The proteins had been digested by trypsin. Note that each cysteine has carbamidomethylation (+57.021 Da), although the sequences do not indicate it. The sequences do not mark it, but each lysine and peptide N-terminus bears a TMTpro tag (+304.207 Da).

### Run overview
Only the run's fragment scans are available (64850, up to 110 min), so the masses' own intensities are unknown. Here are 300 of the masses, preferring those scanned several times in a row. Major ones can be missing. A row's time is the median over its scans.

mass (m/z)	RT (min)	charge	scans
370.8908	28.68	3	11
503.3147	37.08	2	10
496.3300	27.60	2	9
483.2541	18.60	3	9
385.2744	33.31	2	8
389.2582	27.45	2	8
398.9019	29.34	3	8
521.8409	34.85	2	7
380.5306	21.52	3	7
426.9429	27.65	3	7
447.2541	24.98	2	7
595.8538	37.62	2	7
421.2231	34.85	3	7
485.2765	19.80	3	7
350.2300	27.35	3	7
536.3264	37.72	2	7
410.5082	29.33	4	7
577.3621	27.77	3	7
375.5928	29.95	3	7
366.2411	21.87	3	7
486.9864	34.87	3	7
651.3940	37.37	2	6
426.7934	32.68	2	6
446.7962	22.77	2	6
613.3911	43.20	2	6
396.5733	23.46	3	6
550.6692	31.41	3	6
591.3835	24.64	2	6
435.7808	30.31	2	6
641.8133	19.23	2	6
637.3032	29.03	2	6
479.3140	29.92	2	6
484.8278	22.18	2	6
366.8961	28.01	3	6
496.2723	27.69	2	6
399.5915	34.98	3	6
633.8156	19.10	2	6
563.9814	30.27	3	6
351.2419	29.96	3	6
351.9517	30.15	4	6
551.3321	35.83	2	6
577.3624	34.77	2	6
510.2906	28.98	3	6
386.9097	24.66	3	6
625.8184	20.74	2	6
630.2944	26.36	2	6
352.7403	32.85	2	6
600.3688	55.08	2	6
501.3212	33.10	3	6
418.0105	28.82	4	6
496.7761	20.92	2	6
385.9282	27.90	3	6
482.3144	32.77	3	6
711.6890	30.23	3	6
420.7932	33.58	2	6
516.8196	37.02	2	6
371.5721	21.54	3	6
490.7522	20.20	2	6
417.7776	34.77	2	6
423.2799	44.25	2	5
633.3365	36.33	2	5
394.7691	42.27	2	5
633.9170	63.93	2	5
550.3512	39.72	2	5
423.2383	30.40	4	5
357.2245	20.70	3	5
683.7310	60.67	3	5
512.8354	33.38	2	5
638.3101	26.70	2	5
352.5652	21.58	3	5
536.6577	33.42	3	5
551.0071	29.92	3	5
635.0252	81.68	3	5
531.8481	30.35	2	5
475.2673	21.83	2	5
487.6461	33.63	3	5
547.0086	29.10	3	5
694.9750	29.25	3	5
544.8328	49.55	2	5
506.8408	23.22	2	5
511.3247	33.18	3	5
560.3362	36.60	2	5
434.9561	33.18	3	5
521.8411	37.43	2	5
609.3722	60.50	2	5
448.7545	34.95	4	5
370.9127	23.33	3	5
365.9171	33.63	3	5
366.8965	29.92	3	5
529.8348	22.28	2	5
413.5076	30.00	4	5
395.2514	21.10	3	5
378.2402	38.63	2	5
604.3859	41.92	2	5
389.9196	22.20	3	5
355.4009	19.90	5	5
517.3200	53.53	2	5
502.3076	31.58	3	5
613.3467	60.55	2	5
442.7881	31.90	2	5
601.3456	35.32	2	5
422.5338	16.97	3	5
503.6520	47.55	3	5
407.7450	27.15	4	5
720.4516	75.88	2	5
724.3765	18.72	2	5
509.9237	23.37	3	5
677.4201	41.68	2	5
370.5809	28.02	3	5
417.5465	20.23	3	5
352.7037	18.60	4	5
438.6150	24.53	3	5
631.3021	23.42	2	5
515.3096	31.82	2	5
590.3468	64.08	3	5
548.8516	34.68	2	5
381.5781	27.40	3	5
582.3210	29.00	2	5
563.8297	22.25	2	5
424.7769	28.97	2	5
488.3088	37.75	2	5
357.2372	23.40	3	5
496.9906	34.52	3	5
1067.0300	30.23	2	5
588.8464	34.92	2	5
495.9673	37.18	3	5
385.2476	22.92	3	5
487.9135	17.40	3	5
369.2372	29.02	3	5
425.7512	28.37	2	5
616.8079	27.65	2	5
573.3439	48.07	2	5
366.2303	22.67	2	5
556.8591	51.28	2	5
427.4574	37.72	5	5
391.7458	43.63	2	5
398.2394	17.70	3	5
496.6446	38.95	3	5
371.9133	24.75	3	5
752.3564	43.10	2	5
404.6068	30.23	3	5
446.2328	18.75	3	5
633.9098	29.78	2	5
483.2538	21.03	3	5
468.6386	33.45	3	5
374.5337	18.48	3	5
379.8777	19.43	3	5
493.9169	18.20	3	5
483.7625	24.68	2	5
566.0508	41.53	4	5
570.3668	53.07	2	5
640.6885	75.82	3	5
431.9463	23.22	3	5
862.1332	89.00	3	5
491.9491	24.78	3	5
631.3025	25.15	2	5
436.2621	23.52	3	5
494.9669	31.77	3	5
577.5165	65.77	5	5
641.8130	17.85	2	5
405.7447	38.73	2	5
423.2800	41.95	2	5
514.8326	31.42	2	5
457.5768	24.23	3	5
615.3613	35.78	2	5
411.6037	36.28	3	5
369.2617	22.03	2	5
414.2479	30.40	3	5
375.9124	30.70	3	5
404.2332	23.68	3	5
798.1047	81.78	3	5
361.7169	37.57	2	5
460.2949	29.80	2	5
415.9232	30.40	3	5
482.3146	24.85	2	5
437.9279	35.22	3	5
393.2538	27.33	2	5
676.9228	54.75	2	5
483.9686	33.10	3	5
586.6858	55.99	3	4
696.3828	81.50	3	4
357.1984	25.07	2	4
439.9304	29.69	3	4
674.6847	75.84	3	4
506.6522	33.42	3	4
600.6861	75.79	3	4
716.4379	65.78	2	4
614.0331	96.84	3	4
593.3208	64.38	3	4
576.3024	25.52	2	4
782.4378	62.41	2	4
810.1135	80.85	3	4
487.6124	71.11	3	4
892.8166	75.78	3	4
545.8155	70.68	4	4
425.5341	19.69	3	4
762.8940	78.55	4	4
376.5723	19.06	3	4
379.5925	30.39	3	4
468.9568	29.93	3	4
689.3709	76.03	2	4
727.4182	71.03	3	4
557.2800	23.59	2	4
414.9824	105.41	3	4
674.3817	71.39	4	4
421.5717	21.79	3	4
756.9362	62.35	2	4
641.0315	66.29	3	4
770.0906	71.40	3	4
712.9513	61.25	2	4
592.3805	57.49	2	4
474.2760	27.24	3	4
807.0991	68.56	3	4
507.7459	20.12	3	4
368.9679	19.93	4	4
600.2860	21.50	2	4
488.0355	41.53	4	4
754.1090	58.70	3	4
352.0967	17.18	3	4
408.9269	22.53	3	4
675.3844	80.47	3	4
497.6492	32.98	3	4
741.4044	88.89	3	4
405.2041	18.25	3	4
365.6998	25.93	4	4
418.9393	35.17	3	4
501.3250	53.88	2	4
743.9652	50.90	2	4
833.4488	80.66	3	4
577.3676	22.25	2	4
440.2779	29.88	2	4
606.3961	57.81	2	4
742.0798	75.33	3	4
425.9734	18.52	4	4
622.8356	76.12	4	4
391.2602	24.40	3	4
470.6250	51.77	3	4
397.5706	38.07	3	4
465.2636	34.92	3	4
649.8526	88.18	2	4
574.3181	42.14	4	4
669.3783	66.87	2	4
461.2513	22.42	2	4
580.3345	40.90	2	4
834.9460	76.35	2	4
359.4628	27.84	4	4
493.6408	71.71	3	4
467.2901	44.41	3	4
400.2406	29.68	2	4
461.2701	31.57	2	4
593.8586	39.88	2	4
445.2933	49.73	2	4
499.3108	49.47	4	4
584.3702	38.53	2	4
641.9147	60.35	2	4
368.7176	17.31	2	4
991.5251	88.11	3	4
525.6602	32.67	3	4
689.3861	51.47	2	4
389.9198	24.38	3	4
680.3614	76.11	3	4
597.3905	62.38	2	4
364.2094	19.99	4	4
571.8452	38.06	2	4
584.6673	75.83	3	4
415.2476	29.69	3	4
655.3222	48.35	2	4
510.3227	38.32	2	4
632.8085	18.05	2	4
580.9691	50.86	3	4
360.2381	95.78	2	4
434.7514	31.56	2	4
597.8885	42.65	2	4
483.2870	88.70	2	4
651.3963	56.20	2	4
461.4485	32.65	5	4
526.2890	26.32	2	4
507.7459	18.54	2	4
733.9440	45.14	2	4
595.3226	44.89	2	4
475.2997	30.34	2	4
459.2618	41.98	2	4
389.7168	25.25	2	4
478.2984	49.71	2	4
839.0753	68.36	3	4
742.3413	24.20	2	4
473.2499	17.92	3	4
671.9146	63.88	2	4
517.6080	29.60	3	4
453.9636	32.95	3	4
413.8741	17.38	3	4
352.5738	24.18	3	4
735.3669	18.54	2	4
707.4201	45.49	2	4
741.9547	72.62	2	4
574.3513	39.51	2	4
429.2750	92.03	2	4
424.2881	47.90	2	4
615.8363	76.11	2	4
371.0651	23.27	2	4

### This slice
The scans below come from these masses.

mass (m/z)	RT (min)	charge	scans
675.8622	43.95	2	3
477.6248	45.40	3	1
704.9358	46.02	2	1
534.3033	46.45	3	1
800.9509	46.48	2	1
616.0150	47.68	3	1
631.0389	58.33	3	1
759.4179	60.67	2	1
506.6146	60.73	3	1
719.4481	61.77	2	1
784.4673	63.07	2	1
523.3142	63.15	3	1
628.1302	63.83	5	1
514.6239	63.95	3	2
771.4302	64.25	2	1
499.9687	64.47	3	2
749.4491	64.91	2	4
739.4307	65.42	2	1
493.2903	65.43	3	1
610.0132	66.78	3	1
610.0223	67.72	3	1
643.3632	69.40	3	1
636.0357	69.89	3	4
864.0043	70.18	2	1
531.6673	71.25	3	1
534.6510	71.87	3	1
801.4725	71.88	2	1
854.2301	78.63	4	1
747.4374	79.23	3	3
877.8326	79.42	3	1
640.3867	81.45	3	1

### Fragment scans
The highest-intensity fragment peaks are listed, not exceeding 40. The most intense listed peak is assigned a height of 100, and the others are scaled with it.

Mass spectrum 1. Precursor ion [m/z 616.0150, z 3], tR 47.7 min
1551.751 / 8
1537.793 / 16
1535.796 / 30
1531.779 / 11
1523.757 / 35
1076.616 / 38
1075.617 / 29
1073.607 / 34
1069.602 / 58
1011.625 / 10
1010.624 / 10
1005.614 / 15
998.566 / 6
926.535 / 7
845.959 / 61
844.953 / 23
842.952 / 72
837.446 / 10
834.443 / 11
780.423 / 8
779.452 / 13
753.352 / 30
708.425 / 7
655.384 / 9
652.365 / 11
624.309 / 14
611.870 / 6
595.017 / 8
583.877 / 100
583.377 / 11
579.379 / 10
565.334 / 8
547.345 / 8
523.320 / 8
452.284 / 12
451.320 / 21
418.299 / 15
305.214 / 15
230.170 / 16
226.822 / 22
Candidate peptides:
#1 IQKDESFTNR (90%)
Peaks accounted for: 624.309 y(5) | 753.352 y(6) | 418.299 b(1) | 547.345 b(4)^2 | 611.870 b(5)^2 | 655.384 b(6)^2 | 779.452 b(8)^2 | 305.214 intact tag

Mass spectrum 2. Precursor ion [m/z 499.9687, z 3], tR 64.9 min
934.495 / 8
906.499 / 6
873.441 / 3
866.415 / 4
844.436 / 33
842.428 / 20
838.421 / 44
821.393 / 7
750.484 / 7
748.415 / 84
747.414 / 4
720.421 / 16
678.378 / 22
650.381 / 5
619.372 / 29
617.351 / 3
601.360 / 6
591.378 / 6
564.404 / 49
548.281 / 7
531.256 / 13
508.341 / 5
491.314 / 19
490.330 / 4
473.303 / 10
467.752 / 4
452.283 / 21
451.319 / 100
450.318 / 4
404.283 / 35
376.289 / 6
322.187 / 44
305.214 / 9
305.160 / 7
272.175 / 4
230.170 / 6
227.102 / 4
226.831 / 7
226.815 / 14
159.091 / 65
Candidate peptides:
#1 VSQEWIK (99%)
Peaks accounted for: 451.319 y(1) | 564.404 y(2) | 750.484 y(3) | 404.283 b(1) | 491.314 b(2) | 619.372 b(3) | 748.415 b(4) | 934.495 b(5) | 473.303 b(2)-H2O | 601.360 b(3)-H2O | 376.289 a(1) | 591.378 a(3) | 720.421 a(4) | 906.499 a(5) | 159.091 imm(W) | 305.214 intact tag

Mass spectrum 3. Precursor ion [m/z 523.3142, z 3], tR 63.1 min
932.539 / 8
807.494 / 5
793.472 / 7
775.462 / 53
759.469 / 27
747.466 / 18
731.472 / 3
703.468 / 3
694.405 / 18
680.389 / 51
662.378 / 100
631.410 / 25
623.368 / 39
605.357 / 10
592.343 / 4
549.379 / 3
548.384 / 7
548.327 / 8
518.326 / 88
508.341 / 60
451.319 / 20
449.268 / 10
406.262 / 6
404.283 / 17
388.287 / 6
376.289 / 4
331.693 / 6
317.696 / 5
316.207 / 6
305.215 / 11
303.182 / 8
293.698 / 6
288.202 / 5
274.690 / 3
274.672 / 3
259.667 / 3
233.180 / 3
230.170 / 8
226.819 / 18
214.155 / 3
Candidate peptides:
#1 SGVGGILGDGK (99%)
Peaks accounted for: 451.319 y(1) | 508.341 y(2) | 623.368 y(3) | 680.389 y(4) | 793.472 y(5) | 449.268 b(2) | 605.357 b(4) | 662.378 b(5) | 775.462 b(6) | 303.182 y(3)-H2O^2 | 331.693 y(4)-H2O^2 | 747.466 a(6) | 305.215 intact tag

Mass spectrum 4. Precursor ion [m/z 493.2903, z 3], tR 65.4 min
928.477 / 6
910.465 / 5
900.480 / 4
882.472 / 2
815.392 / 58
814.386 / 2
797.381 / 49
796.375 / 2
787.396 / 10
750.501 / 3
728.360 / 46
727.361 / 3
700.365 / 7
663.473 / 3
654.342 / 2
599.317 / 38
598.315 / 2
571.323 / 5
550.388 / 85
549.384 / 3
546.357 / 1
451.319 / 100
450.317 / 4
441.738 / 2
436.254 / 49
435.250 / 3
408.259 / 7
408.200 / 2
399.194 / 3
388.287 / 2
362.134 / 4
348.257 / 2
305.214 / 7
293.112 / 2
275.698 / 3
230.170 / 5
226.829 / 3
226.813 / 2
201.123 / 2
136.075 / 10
Candidate peptides:
#1 MYESIVK (99%)
Peaks accounted for: 451.319 y(1) | 550.388 y(2) | 275.698 y(2)^2 | 663.473 y(3) | 750.501 y(4) | 436.254 b(1) | 599.317 b(2) | 728.360 b(3) | 815.392 b(4) | 928.477 b(5) | 797.381 b(4)-H2O | 910.465 b(5)-H2O | 408.259 a(1) | 571.323 a(2) | 700.365 a(3) | 787.396 a(4) | 900.480 a(5) | 201.123 int SI | 293.112 int YE | 136.075 imm(Y) | 305.214 intact tag

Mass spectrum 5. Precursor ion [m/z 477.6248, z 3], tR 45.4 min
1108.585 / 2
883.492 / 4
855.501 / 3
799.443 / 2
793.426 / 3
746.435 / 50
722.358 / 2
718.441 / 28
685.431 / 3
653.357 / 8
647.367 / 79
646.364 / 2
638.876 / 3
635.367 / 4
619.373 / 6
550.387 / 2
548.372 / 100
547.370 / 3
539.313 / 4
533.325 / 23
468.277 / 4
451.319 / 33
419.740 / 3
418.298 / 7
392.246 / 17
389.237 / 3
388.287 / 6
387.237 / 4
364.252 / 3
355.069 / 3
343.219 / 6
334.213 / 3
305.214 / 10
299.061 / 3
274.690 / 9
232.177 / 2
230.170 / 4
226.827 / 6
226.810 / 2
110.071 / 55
Candidate peptides:
#1 LDNVHPK (99%)
Peaks accounted for: 451.319 y(1) | 548.372 y(2) | 274.690 y(2)^2 | 685.431 y(3) | 343.219 y(3)^2 | 418.298 b(1) | 533.325 b(2) | 647.367 b(3) | 746.435 b(4) | 883.492 b(5) | 619.373 a(3) | 718.441 a(4) | 855.501 a(5) | 110.071 imm(H) | 305.214 intact tag

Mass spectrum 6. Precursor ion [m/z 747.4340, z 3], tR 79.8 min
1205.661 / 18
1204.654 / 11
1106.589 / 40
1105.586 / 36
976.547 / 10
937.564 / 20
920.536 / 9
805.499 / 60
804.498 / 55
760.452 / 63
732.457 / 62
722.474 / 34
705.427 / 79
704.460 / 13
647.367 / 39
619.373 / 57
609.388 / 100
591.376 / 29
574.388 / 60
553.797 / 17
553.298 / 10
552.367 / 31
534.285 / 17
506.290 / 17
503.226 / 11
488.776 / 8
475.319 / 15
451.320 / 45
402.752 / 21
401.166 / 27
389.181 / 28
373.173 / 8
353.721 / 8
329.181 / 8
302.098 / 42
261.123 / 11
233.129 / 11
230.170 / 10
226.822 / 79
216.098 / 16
Candidate peptides:
#1 GLVMVN(deam)GEVVSQLGTK (95%)
Peaks accounted for: 451.320 y(1) | 552.367 y(2) | 609.388 y(3) | 722.474 y(4) | 937.564 y(6) | 475.319 b(2) | 574.388 b(3) | 705.427 b(4) | 804.498 b(5) | 976.547 b(7) | 1105.586 b(8) | 1204.654 b(9) | 591.376 y(3)-H2O | 704.460 y(4)-H2O | 920.536 y(6)-NH3 | 216.098 int SQ | 302.098 int N(deam)GE | 329.181 int SQL | 401.166 int VN(deam)GE | 1106.589 b(8) iso1

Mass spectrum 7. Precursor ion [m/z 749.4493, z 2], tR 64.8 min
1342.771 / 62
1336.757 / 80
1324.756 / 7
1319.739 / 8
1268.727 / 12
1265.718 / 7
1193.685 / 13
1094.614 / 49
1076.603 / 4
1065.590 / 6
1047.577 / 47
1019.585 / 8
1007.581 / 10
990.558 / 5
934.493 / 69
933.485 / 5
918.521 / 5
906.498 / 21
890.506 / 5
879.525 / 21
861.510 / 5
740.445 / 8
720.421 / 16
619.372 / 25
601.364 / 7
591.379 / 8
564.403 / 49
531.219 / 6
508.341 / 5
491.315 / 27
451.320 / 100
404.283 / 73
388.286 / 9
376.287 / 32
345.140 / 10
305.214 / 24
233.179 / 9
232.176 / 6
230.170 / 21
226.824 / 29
The same neutral mass as scan 2, at another charge and at about the same time. Shared peaks include scan 2's b(1), b(2), b(3), b(5), y(1) and y(2).
Candidate peptides:
#1 VSQEWIK (98%)
Peaks accounted for: 451.320 y(1) | 564.403 y(2) | 879.525 y(4) | 1007.581 y(5) | 1094.614 y(6) | 404.283 b(1) | 491.315 b(2) | 619.372 b(3) | 934.493 b(5) | 1047.577 b(6) | 861.510 y(4)-H2O | 990.558 y(5)-NH3 | 1076.603 y(6)-H2O | 601.364 b(3)-H2O | 376.287 a(1) | 591.379 a(3) | 906.498 a(5) | 1019.585 a(6) | 740.445 p-H2O^2 | 345.140 int SQE | 531.219 int SQEW | 305.214 intact tag

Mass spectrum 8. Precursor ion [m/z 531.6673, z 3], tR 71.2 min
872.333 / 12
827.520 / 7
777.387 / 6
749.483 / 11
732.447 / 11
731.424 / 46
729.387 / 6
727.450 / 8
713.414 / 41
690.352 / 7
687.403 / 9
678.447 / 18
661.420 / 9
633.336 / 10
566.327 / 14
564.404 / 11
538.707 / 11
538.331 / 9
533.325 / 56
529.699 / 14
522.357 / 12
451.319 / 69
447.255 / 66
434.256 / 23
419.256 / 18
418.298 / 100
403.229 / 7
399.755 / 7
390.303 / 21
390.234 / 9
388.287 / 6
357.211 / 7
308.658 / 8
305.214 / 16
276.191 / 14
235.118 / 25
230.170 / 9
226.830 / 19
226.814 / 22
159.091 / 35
Candidate peptides:
#1 EVPTIANLK (99%)
Peaks accounted for: 451.319 y(1) | 564.404 y(2) | 678.447 y(3) | 749.483 y(4) | 434.256 b(1) | 533.325 b(2) | 731.424 b(4) | 661.420 y(3)-NH3 | 713.414 b(4)-H2O | 305.214 intact tag

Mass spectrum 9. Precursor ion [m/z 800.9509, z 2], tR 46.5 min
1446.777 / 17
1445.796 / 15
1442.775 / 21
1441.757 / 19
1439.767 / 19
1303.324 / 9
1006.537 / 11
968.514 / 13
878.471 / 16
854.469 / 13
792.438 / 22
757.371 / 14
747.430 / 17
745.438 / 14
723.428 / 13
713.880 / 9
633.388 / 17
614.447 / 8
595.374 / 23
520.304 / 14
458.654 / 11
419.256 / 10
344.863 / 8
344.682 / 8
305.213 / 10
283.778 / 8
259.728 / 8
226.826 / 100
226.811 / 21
Candidate peptides:
#1 NTINMQGSK (99%)
Peaks accounted for: 595.374 y(3) | 723.428 y(4) | 854.469 y(5) | 968.514 y(6) | 419.256 b(1) | 520.304 b(2) | 633.388 b(3) | 747.430 b(4) | 878.471 b(5) | 1006.537 b(6) | 792.438 p-NH3^2 | 305.213 intact tag

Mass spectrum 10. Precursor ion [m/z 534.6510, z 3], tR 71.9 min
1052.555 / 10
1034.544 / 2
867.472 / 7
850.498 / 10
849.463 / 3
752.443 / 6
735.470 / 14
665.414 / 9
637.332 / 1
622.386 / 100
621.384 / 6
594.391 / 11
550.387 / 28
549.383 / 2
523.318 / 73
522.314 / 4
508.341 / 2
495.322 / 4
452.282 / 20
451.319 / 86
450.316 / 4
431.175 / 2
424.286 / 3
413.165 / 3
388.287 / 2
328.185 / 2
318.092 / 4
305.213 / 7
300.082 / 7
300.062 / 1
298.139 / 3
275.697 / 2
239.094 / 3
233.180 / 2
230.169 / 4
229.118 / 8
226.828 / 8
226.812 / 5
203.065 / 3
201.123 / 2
Candidate peptides:
#1 FAVIDSDVK (99%)
Peaks accounted for: 451.319 y(1) | 550.387 y(2) | 275.697 y(2)^2 | 665.414 y(3) | 752.443 y(4) | 867.472 y(5) | 452.282 b(1) | 523.318 b(2) | 622.386 b(3) | 735.470 b(4) | 850.498 b(5) | 1052.555 b(7) | 849.463 y(5)-H2O | 1034.544 b(7)-H2O | 424.286 a(1) | 495.322 a(2) | 594.391 a(3) | 201.123 int ID-CO | 203.065 int DS | 229.118 int ID | 300.082 int DSD-H2O | 318.092 int DSD | 328.185 int VID | 431.175 int IDSD | 305.213 intact tag

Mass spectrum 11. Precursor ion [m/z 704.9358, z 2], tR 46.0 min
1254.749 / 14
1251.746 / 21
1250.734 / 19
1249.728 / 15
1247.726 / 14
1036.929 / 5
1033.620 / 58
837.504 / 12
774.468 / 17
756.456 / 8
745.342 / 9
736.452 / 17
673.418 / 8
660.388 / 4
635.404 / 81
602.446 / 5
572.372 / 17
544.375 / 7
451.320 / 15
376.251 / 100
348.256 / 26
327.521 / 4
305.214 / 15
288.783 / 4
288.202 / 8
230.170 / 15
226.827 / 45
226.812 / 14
Candidate peptides:
#1 APVTTPSK (99%)
Peaks accounted for: 451.320 y(1) | 635.404 y(3) | 736.452 y(4) | 837.504 y(5) | 1033.620 y(7) | 376.251 b(1) | 572.372 b(3) | 673.418 b(4) | 774.468 b(5) | 756.456 b(5)-H2O | 348.256 a(1) | 544.375 a(3) | 305.214 intact tag

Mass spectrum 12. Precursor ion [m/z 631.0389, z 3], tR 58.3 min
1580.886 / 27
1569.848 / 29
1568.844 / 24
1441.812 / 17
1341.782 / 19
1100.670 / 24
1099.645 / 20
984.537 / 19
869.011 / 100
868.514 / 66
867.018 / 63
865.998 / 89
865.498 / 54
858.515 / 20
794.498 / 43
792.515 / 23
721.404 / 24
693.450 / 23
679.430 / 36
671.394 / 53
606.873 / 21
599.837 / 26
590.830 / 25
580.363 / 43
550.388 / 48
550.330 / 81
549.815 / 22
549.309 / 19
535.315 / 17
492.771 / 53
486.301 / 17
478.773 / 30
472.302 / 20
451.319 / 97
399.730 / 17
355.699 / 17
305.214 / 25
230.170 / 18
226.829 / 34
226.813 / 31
Candidate peptides:
#1 RHEAWITLEK (99%)
Peaks accounted for: 451.319 y(1) | 580.363 y(2) | 693.450 y(3) | 794.498 y(4) | 399.730 b(4)^2 | 984.537 b(5) | 492.771 b(5)^2 | 549.309 b(6)^2 | 599.837 b(7)^2 | 355.699 b(3)-NH3^2 | 590.830 b(7)-H2O^2 | 305.214 intact tag | 549.815 b(6)^2 iso1
Probable second peptide in the scan: RAPTQLQIEVK, 3+, precursor 631.06. Ions: 550.388 y(2) | 679.430 y(3) | 792.515 y(4) | 858.515 b(5) | 1341.782 b(9)

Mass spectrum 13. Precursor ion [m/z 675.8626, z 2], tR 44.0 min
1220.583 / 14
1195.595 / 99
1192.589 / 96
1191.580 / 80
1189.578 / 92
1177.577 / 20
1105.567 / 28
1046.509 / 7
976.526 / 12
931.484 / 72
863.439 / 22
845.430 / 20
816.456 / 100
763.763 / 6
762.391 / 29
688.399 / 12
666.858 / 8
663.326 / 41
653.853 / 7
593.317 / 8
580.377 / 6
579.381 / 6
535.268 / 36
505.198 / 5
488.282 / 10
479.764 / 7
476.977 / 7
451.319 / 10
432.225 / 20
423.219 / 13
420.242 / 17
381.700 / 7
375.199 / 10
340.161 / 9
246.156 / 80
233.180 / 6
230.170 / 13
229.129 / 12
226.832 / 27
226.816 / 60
Candidate peptides:
#1 DDQVTLEAR (99%)
Peaks accounted for: 246.156 y(2) | 375.199 y(3) | 488.282 y(4) | 688.399 y(6) | 816.456 y(7) | 931.484 y(8) | 420.242 b(1) | 535.268 b(2) | 663.326 b(3) | 762.391 b(4) | 863.439 b(5) | 976.526 b(6) | 1105.567 b(7) | 229.129 y(2)-NH3 | 845.430 b(5)-H2O | 666.858 p-H2O^2

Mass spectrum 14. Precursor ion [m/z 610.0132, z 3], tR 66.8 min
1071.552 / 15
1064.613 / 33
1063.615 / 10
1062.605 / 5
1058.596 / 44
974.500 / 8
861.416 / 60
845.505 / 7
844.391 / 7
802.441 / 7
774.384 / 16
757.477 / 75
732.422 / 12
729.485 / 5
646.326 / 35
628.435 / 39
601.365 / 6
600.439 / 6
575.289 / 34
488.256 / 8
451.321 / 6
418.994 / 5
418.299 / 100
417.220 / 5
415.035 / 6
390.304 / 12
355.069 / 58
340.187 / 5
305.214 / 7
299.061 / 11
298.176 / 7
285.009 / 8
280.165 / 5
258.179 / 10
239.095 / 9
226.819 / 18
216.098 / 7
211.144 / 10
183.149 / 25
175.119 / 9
Candidate peptides:
#1 LPIEPISQASANQR (99%)
Peaks accounted for: 175.119 y(1) | 417.220 y(3) | 488.256 y(4) | 575.289 y(5) | 646.326 y(6) | 774.384 y(7) | 861.416 y(8) | 974.500 y(9) | 1071.552 y(10) | 418.299 b(1) | 628.435 b(3) | 757.477 b(4) | 844.391 y(8)-NH3 | 390.304 a(1) | 600.439 a(3) | 729.485 a(4) | 183.149 int PI-CO | 211.144 int PI | 216.098 int SQ | 280.165 int PIS-H2O | 298.176 int PIS | 340.187 int PIE | 305.214 intact tag

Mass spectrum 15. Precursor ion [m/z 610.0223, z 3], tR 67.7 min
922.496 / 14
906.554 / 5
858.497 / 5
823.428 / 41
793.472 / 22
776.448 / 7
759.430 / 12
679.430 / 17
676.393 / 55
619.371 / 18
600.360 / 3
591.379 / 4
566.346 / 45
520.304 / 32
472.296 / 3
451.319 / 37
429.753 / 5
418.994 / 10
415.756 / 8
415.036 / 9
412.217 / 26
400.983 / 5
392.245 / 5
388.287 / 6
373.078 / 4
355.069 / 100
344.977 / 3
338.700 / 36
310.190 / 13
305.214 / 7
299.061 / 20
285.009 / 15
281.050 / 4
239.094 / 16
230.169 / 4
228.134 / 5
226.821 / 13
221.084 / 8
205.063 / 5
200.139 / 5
Candidate peptides:
#1 SQVGM(ox)VLNLDK (99%)
Peaks accounted for: 451.319 y(1) | 566.346 y(2) | 679.430 y(3) | 793.472 y(4) | 906.554 y(5) | 392.245 b(1) | 520.304 b(2) | 619.371 b(3) | 676.393 b(4) | 823.428 b(5) | 922.496 b(6) | 776.448 y(4)-NH3 | 759.430 b(5)-CH4SO | 858.497 b(6)-CH4SO | 591.379 a(3) | 200.139 int QV-CO | 205.063 int GM(ox) | 228.134 int QV | 305.214 intact tag

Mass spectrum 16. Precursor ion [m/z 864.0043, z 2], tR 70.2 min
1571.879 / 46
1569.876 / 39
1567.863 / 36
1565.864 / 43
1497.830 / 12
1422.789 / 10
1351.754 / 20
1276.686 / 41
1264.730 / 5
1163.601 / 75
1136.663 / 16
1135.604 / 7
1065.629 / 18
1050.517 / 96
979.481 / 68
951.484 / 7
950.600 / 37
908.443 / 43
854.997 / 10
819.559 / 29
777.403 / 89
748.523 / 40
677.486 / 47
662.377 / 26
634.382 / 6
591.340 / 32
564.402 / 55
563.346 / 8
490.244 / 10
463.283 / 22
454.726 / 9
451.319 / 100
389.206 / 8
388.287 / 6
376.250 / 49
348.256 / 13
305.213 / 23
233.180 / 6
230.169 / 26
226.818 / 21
Candidate peptides:
#1 ASQADMAALIK (99%)
Peaks accounted for: 451.319 y(1) | 564.402 y(2) | 677.486 y(3) | 748.523 y(4) | 819.559 y(5) | 950.600 y(6) | 1065.629 y(7) | 1136.663 y(8) | 1264.730 y(9) | 1351.754 y(10) | 376.250 b(1) | 463.283 b(2) | 591.340 b(3) | 662.377 b(4) | 777.403 b(5) | 908.443 b(6) | 979.481 b(7) | 1050.517 b(8) | 1163.601 b(9) | 1276.686 b(10) | 348.256 a(1) | 563.346 a(3) | 634.382 a(4) | 951.484 a(7) | 1135.604 a(9) | 854.997 p-H2O^2 | 305.213 intact tag

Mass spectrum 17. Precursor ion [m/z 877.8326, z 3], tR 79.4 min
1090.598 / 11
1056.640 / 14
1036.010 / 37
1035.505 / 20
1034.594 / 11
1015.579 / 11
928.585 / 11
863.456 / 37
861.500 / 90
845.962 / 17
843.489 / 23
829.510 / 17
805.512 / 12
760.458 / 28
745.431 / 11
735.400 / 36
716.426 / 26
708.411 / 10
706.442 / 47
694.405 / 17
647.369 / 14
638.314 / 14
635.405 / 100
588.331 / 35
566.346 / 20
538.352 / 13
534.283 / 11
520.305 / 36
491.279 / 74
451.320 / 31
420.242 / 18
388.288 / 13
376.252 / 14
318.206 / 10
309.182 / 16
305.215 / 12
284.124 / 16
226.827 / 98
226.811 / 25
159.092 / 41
Candidate peptides:
#1 N(deam)NLLTPGPDTGISLQVAPSK (95%)
Peaks accounted for: 451.320 y(1) | 538.352 y(2) | 635.405 y(3) | 318.206 y(3)^2 | 706.442 y(4) | 805.512 y(5) | 420.242 b(1) | 534.283 b(2) | 647.369 b(3) | 760.458 b(4) | 861.500 b(5) | 1015.579 b(7) | 694.405 y(11)-NH3^2 | 843.489 b(5)-H2O | 305.215 intact tag

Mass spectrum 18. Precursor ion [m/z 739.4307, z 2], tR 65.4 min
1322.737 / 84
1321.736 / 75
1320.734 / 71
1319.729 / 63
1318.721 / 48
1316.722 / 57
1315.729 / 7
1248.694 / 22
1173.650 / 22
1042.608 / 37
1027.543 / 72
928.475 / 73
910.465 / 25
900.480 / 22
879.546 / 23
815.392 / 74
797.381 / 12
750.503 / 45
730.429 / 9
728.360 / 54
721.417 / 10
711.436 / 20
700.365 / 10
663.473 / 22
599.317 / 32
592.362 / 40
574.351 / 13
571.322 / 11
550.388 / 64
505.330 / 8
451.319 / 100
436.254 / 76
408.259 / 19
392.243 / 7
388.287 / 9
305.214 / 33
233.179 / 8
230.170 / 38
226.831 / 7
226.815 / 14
Same neutral mass as scan 4, at another charge and at about the same time. Shared peaks include that scan's b(2), b(3), b(4), b(5), y(1), y(2), y(3) and y(4).
Candidate peptides:
#1 MYESIVK (99%)
Peaks accounted for: 451.319 y(1) | 550.388 y(2) | 663.473 y(3) | 750.503 y(4) | 879.546 y(5) | 1042.608 y(6) | 436.254 b(1) | 599.317 b(2) | 728.360 b(3) | 815.392 b(4) | 928.475 b(5) | 1027.543 b(6) | 797.381 b(4)-H2O | 910.465 b(5)-H2O | 408.259 a(1) | 571.322 a(2) | 700.365 a(3) | 900.480 a(5) | 730.429 p-H2O^2 | 305.214 intact tag

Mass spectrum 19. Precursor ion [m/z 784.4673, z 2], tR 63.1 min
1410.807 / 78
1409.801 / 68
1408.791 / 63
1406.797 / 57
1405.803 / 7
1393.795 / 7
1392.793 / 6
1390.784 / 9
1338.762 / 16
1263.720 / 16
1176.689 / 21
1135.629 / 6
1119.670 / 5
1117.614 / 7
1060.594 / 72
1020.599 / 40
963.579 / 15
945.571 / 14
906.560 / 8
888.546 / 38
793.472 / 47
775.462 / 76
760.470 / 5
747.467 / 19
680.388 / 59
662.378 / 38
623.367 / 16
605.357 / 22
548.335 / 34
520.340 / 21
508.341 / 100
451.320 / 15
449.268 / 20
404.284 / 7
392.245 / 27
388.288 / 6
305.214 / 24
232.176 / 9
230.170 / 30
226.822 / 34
The same neutral mass as scan 3, at another charge and at about the same time. Recurring here: that scan's b(4), b(5), b(6), y(1), y(2), y(3), y(4) and y(5).
Candidate peptides:
#1 SGVGGILGDGK (99%)
Peaks accounted for: 451.320 y(1) | 508.341 y(2) | 623.367 y(3) | 680.388 y(4) | 793.472 y(5) | 906.560 y(6) | 963.579 y(7) | 1020.599 y(8) | 1119.670 y(9) | 1176.689 y(10) | 392.245 b(1) | 449.268 b(2) | 548.335 b(3) | 605.357 b(4) | 662.378 b(5) | 775.462 b(6) | 888.546 b(7) | 945.571 b(8) | 1060.594 b(9) | 1117.614 b(10) | 520.340 a(3) | 747.467 a(6) | 305.214 intact tag

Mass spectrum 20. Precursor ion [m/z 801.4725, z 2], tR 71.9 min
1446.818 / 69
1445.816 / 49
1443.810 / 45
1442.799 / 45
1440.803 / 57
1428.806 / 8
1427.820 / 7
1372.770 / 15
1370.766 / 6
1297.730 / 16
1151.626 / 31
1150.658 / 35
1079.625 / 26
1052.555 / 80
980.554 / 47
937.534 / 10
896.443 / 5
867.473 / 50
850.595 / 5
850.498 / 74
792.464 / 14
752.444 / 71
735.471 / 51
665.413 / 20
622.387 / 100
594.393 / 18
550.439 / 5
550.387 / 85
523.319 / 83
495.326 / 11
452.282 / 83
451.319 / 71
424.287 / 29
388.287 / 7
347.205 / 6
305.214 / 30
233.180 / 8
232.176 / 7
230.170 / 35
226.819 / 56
Same neutral mass as scan 10, in a different charge state and at about the same time. The peaks in common include scan 10's b(4), b(5), b(7), y(1), y(2), y(3), y(4) and y(5).
Candidate peptides:
#1 FAVIDSDVK (99%)
Peaks accounted for: 451.319 y(1) | 550.387 y(2) | 665.413 y(3) | 752.444 y(4) | 867.473 y(5) | 980.554 y(6) | 1079.625 y(7) | 1150.658 y(8) | 452.282 b(1) | 523.319 b(2) | 622.387 b(3) | 735.471 b(4) | 850.498 b(5) | 937.534 b(6) | 1052.555 b(7) | 1151.626 b(8) | 424.287 a(1) | 495.326 a(2) | 594.393 a(3) | 792.464 p-H2O^2 | 305.214 intact tag

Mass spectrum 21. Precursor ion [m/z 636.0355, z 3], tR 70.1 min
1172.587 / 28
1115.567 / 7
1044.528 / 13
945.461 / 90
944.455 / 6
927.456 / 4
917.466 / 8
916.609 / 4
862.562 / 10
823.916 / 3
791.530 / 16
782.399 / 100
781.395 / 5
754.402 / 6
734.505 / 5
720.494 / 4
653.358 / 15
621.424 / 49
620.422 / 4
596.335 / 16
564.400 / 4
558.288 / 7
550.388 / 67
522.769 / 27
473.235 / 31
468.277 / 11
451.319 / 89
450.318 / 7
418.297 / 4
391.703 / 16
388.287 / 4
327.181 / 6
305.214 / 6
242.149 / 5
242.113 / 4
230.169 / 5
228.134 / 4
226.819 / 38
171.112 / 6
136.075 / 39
Candidate peptides:
#1 YQGEYVAGLAVK (99%)
Peaks accounted for: 451.319 y(1) | 550.388 y(2) | 621.424 y(3) | 734.505 y(4) | 791.530 y(5) | 862.562 y(6) | 468.277 b(1) | 596.335 b(2) | 653.358 b(3) | 782.399 b(4) | 945.461 b(5) | 1044.528 b(6) | 1115.567 b(7) | 1172.587 b(8) | 927.456 b(5)-H2O | 754.402 a(4) | 917.466 a(5) | 171.112 int VA | 228.134 int VAG | 242.149 int AGL | 136.075 imm(Y) | 305.214 intact tag

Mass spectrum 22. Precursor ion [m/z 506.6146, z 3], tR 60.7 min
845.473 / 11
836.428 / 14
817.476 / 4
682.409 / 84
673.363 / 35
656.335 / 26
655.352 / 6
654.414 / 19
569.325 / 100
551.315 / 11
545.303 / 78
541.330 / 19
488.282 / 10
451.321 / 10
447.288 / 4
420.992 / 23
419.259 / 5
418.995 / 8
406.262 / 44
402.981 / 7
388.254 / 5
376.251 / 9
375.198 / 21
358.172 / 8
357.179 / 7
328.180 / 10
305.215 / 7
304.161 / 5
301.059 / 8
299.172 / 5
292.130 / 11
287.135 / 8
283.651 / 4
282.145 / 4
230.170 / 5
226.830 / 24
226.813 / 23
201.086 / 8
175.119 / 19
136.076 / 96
Candidate peptides:
#1 TYLYQGIAER (99%)
Peaks accounted for: 175.119 y(1) | 304.161 y(2) | 375.198 y(3) | 488.282 y(4) | 545.303 y(5) | 673.363 y(6) | 836.428 y(7) | 406.262 b(1) | 569.325 b(2) | 682.409 b(3) | 845.473 b(4) | 287.135 y(2)-NH3 | 358.172 y(3)-NH3 | 655.352 y(6)-H2O | 656.335 y(6)-NH3 | 328.180 y(6)-H2O^2 | 551.315 b(2)-H2O | 541.330 a(2) | 654.414 a(3) | 817.476 a(4) | 201.086 int AE | 292.130 int YQ | 299.172 int QGI | 136.076 imm(Y) | 305.215 intact tag

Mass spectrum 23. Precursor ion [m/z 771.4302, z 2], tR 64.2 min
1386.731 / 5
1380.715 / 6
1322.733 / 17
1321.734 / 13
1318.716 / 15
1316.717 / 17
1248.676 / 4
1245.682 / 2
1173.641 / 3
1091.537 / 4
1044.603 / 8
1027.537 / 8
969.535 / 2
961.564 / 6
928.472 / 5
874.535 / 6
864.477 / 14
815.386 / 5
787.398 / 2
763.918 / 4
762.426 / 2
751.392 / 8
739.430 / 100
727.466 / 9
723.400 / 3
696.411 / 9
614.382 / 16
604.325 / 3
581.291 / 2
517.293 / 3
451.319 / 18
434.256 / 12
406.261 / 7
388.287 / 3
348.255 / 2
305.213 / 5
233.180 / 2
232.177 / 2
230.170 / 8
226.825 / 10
Candidate peptides:
#1 EM(ox)SFLYK (99%)
Peaks accounted for: 451.319 y(1) | 614.382 y(2) | 727.466 y(3) | 874.535 y(4) | 961.564 y(5) | 434.256 b(1) | 581.291 b(2) | 815.386 b(4) | 928.472 b(5) | 1091.537 b(6) | 1044.603 y(6)-CH4SO | 517.293 b(2)-CH4SO | 604.325 b(3)-CH4SO | 751.392 b(4)-CH4SO | 864.477 b(5)-CH4SO | 1027.537 b(6)-CH4SO | 406.261 a(1) | 787.398 a(4) | 739.430 p-CH4SO^2 | 762.426 p-H2O^2 | 305.213 intact tag

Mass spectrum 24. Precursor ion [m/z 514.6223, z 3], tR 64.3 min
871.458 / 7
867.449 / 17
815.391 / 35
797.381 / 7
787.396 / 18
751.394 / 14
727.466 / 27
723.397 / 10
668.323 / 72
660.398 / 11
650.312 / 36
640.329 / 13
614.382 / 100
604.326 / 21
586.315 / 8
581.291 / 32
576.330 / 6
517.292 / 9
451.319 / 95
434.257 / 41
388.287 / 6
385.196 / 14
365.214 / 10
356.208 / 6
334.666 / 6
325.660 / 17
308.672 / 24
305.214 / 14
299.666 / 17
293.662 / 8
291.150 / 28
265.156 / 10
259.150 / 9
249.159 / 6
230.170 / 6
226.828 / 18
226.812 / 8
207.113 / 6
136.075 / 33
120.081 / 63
The same neutral mass as scan 23, in a different charge state and at about the same time. The peaks in common include scan 23's b(1), b(2), b(4), y(1), y(2) and y(3).
Candidate peptides:
#1 EM(ox)SFLYK (99%)
Peaks accounted for: 451.319 y(1) | 614.382 y(2) | 727.466 y(3) | 434.257 b(1) | 581.291 b(2) | 668.323 b(3) | 815.391 b(4) | 517.292 b(2)-CH4SO | 604.326 b(3)-CH4SO | 650.312 b(3)-H2O | 751.394 b(4)-CH4SO | 797.381 b(4)-H2O | 640.329 a(3) | 787.396 a(4) | 120.081 imm(F) | 136.075 imm(Y) | 305.214 intact tag

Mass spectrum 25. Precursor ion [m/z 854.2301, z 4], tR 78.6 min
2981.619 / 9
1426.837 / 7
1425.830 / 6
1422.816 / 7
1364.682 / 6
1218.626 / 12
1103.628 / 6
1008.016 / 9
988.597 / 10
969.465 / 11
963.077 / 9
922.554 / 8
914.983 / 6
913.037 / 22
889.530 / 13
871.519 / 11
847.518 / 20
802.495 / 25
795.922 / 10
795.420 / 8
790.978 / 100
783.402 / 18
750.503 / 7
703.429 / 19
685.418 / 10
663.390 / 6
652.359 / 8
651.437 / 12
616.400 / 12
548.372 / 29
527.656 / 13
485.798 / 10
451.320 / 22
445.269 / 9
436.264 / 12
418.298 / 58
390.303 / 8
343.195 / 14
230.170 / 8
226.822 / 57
Candidate peptides:
#1 IPTSVSVDDSGQVMIPEKGDVSLK (99%)
Peaks accounted for: 451.320 y(1) | 651.437 y(3) | 750.503 y(4) | 922.554 y(6) | 790.978 y(9)^2 | 527.656 y(9)^3 | 847.518 y(10)^2 | 913.037 y(11)^2 | 418.298 b(1) | 616.400 b(3) | 703.429 b(4) | 802.495 b(5) | 889.530 b(6) | 988.597 b(7) | 1103.628 b(8) | 685.418 b(4)-H2O | 871.519 b(6)-H2O | 390.303 a(1)

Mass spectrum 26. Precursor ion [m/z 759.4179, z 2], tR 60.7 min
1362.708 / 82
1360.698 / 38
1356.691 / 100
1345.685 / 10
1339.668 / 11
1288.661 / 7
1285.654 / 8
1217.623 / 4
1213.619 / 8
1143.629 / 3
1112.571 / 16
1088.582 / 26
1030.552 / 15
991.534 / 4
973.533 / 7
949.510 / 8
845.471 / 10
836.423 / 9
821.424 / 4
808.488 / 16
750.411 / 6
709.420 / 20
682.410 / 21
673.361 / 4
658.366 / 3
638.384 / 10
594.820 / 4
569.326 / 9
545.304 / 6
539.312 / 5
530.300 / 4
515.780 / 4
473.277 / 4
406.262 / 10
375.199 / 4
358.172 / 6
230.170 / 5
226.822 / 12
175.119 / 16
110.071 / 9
The same neutral mass as scan 22, in a different charge state and at about the same time. Recurring here: that scan's b(2), b(3), b(4), y(1), y(3), y(5), y(6) and y(7).
Candidate peptides:
#1 TYLYQGIAER (99%)
Peaks accounted for: 175.119 y(1) | 375.199 y(3) | 545.304 y(5) | 673.361 y(6) | 836.423 y(7) | 949.510 y(8) | 1112.571 y(9) | 406.262 b(1) | 569.326 b(2) | 682.410 b(3) | 845.471 b(4) | 973.533 b(5) | 1030.552 b(6) | 1143.629 b(7) | 358.172 y(3)-NH3 | 750.411 p-H2O^2

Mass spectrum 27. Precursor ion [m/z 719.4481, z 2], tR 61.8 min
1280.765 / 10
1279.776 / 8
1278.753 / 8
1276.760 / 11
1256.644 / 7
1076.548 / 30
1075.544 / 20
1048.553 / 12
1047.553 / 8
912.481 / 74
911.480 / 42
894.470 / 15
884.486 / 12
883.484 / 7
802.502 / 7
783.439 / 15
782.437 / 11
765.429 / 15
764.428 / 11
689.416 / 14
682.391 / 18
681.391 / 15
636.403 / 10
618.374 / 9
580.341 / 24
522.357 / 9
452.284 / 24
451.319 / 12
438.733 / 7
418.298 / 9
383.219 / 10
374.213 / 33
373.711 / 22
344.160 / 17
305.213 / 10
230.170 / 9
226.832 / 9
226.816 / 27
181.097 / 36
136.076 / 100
Candidate peptides:
#1 LEAAINAK (90%)
Peaks accounted for: 451.319 y(1) | 522.357 y(2) | 636.403 y(3) | 418.298 b(1) | 618.374 b(3) | 689.416 b(4) | 802.502 b(5) | 305.213 intact tag

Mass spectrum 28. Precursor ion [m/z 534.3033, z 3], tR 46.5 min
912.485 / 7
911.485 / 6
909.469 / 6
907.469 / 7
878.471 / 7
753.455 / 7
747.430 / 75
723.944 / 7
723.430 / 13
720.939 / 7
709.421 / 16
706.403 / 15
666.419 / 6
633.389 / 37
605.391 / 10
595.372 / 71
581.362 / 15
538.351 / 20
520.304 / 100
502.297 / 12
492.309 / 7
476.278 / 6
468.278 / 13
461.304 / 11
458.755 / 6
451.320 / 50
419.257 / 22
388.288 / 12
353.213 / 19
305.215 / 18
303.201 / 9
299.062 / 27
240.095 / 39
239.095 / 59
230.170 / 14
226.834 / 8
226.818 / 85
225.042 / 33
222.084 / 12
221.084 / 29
Same neutral mass as scan 9, at another charge and at about the same time. The peaks in common include scan 9's b(1), b(2), b(3), b(4), b(5), y(3) and y(4).
Candidate peptides:
#1 NTINMQGSK (99%)
Peaks accounted for: 451.320 y(1) | 538.351 y(2) | 595.372 y(3) | 723.430 y(4) | 419.257 b(1) | 520.304 b(2) | 633.389 b(3) | 747.430 b(4) | 878.471 b(5) | 706.403 y(4)-NH3 | 353.213 y(4)-H2O^2 | 502.297 b(2)-H2O | 492.309 a(2) | 605.391 a(3) | 305.215 intact tag

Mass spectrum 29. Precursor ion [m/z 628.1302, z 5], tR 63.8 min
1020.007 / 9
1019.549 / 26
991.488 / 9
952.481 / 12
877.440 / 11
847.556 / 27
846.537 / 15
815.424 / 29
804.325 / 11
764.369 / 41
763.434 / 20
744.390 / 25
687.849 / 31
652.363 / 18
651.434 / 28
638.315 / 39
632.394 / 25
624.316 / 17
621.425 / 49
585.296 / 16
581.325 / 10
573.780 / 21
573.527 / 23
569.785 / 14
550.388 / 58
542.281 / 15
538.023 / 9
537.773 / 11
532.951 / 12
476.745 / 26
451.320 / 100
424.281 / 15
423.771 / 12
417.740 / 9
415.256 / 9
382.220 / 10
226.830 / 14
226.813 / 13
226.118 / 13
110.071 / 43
Candidate peptides:
#1 FEAYHWHVIHEIDGHDPQAVK (99%)
Peaks accounted for: 451.320 y(1) | 550.388 y(2) | 621.425 y(3) | 846.537 y(5) | 423.771 y(5)^2 | 581.325 b(2) | 652.363 b(3) | 815.424 b(4) | 952.481 b(5) | 476.745 b(5)^2 | 569.785 b(6)^2 | 638.315 b(7)^2 | 687.849 b(8)^2 | 744.390 b(9)^2 | 542.281 b(10)^3 | 877.440 b(11)^2 | 585.296 b(11)^3 | 991.488 b(13)^2 | 1020.007 b(14)^2 | 764.369 b(16)^3 | 415.256 y(5)-NH3^2 | 226.118 int PQ | 110.071 imm(H)

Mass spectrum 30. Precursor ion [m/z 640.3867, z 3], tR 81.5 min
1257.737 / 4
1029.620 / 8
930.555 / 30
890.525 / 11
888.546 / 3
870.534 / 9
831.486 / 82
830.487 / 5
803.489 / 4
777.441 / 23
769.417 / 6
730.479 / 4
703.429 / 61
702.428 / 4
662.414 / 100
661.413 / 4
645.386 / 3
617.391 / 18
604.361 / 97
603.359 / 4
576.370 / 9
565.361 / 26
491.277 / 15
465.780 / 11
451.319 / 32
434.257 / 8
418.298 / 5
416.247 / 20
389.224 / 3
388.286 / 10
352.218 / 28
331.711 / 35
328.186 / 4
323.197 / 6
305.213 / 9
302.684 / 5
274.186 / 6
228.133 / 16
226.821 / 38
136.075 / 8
Candidate peptides:
#1 EGIVQVVLDPNK (99%)
Peaks accounted for: 451.319 y(1) | 565.361 y(2) | 662.414 y(3) | 331.711 y(3)^2 | 777.441 y(4) | 389.224 y(4)^2 | 890.525 y(5) | 434.257 b(1) | 491.277 b(2) | 604.361 b(3) | 703.429 b(4) | 831.486 b(5) | 930.555 b(6) | 1029.620 b(7) | 1257.737 b(9) | 645.386 y(3)-NH3 | 323.197 y(3)-NH3^2 | 576.370 a(3) | 803.489 a(5) | 228.133 int VQ | 328.186 int VLD | 305.213 intact tag

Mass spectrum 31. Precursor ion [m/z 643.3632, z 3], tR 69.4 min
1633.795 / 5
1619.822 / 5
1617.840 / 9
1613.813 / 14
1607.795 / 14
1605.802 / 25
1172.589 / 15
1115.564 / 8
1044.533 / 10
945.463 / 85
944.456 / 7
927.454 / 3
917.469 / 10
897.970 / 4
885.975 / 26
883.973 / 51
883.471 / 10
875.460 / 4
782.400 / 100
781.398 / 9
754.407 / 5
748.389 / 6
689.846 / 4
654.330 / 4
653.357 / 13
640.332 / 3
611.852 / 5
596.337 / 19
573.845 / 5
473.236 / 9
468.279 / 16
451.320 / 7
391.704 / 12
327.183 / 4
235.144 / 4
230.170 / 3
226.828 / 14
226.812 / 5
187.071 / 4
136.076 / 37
Candidate peptides: no reliable match

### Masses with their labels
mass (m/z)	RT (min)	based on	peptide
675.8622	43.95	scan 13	DDQVTLEAR
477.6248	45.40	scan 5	LDNVHPK
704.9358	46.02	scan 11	APVTTPSK
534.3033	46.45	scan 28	NTINMQGSK
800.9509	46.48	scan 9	NTINMQGSK
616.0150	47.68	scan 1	IQKDESFTNR
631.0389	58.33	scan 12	RHEAWITLEK
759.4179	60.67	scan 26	TYLYQGIAER
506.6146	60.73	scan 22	TYLYQGIAER
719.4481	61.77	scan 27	LEAAINAK
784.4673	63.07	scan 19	SGVGGILGDGK
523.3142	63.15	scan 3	SGVGGILGDGK
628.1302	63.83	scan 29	FEAYHWHVIHEIDGHDPQAVK
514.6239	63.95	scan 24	EM(ox)SFLYK
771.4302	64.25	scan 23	EM(ox)SFLYK
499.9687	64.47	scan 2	VSQEWIK
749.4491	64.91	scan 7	VSQEWIK
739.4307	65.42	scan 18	MYESIVK
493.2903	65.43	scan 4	MYESIVK
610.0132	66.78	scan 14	LPIEPISQASANQR
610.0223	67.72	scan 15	SQVGM(ox)VLNLDK
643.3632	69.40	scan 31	unlabelled
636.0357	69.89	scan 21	YQGEYVAGLAVK
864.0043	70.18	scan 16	ASQADMAALIK
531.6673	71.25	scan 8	EVPTIANLK
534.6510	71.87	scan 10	FAVIDSDVK
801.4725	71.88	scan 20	FAVIDSDVK
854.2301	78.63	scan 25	IPTSVSVDDSGQVMIPEKGDVSLK
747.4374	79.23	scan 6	GLVMVN(deam)GEVVSQLGTK
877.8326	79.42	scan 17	N(deam)NLLTPGPDTGISLQVAPSK
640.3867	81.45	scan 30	EGIVQVVLDPNK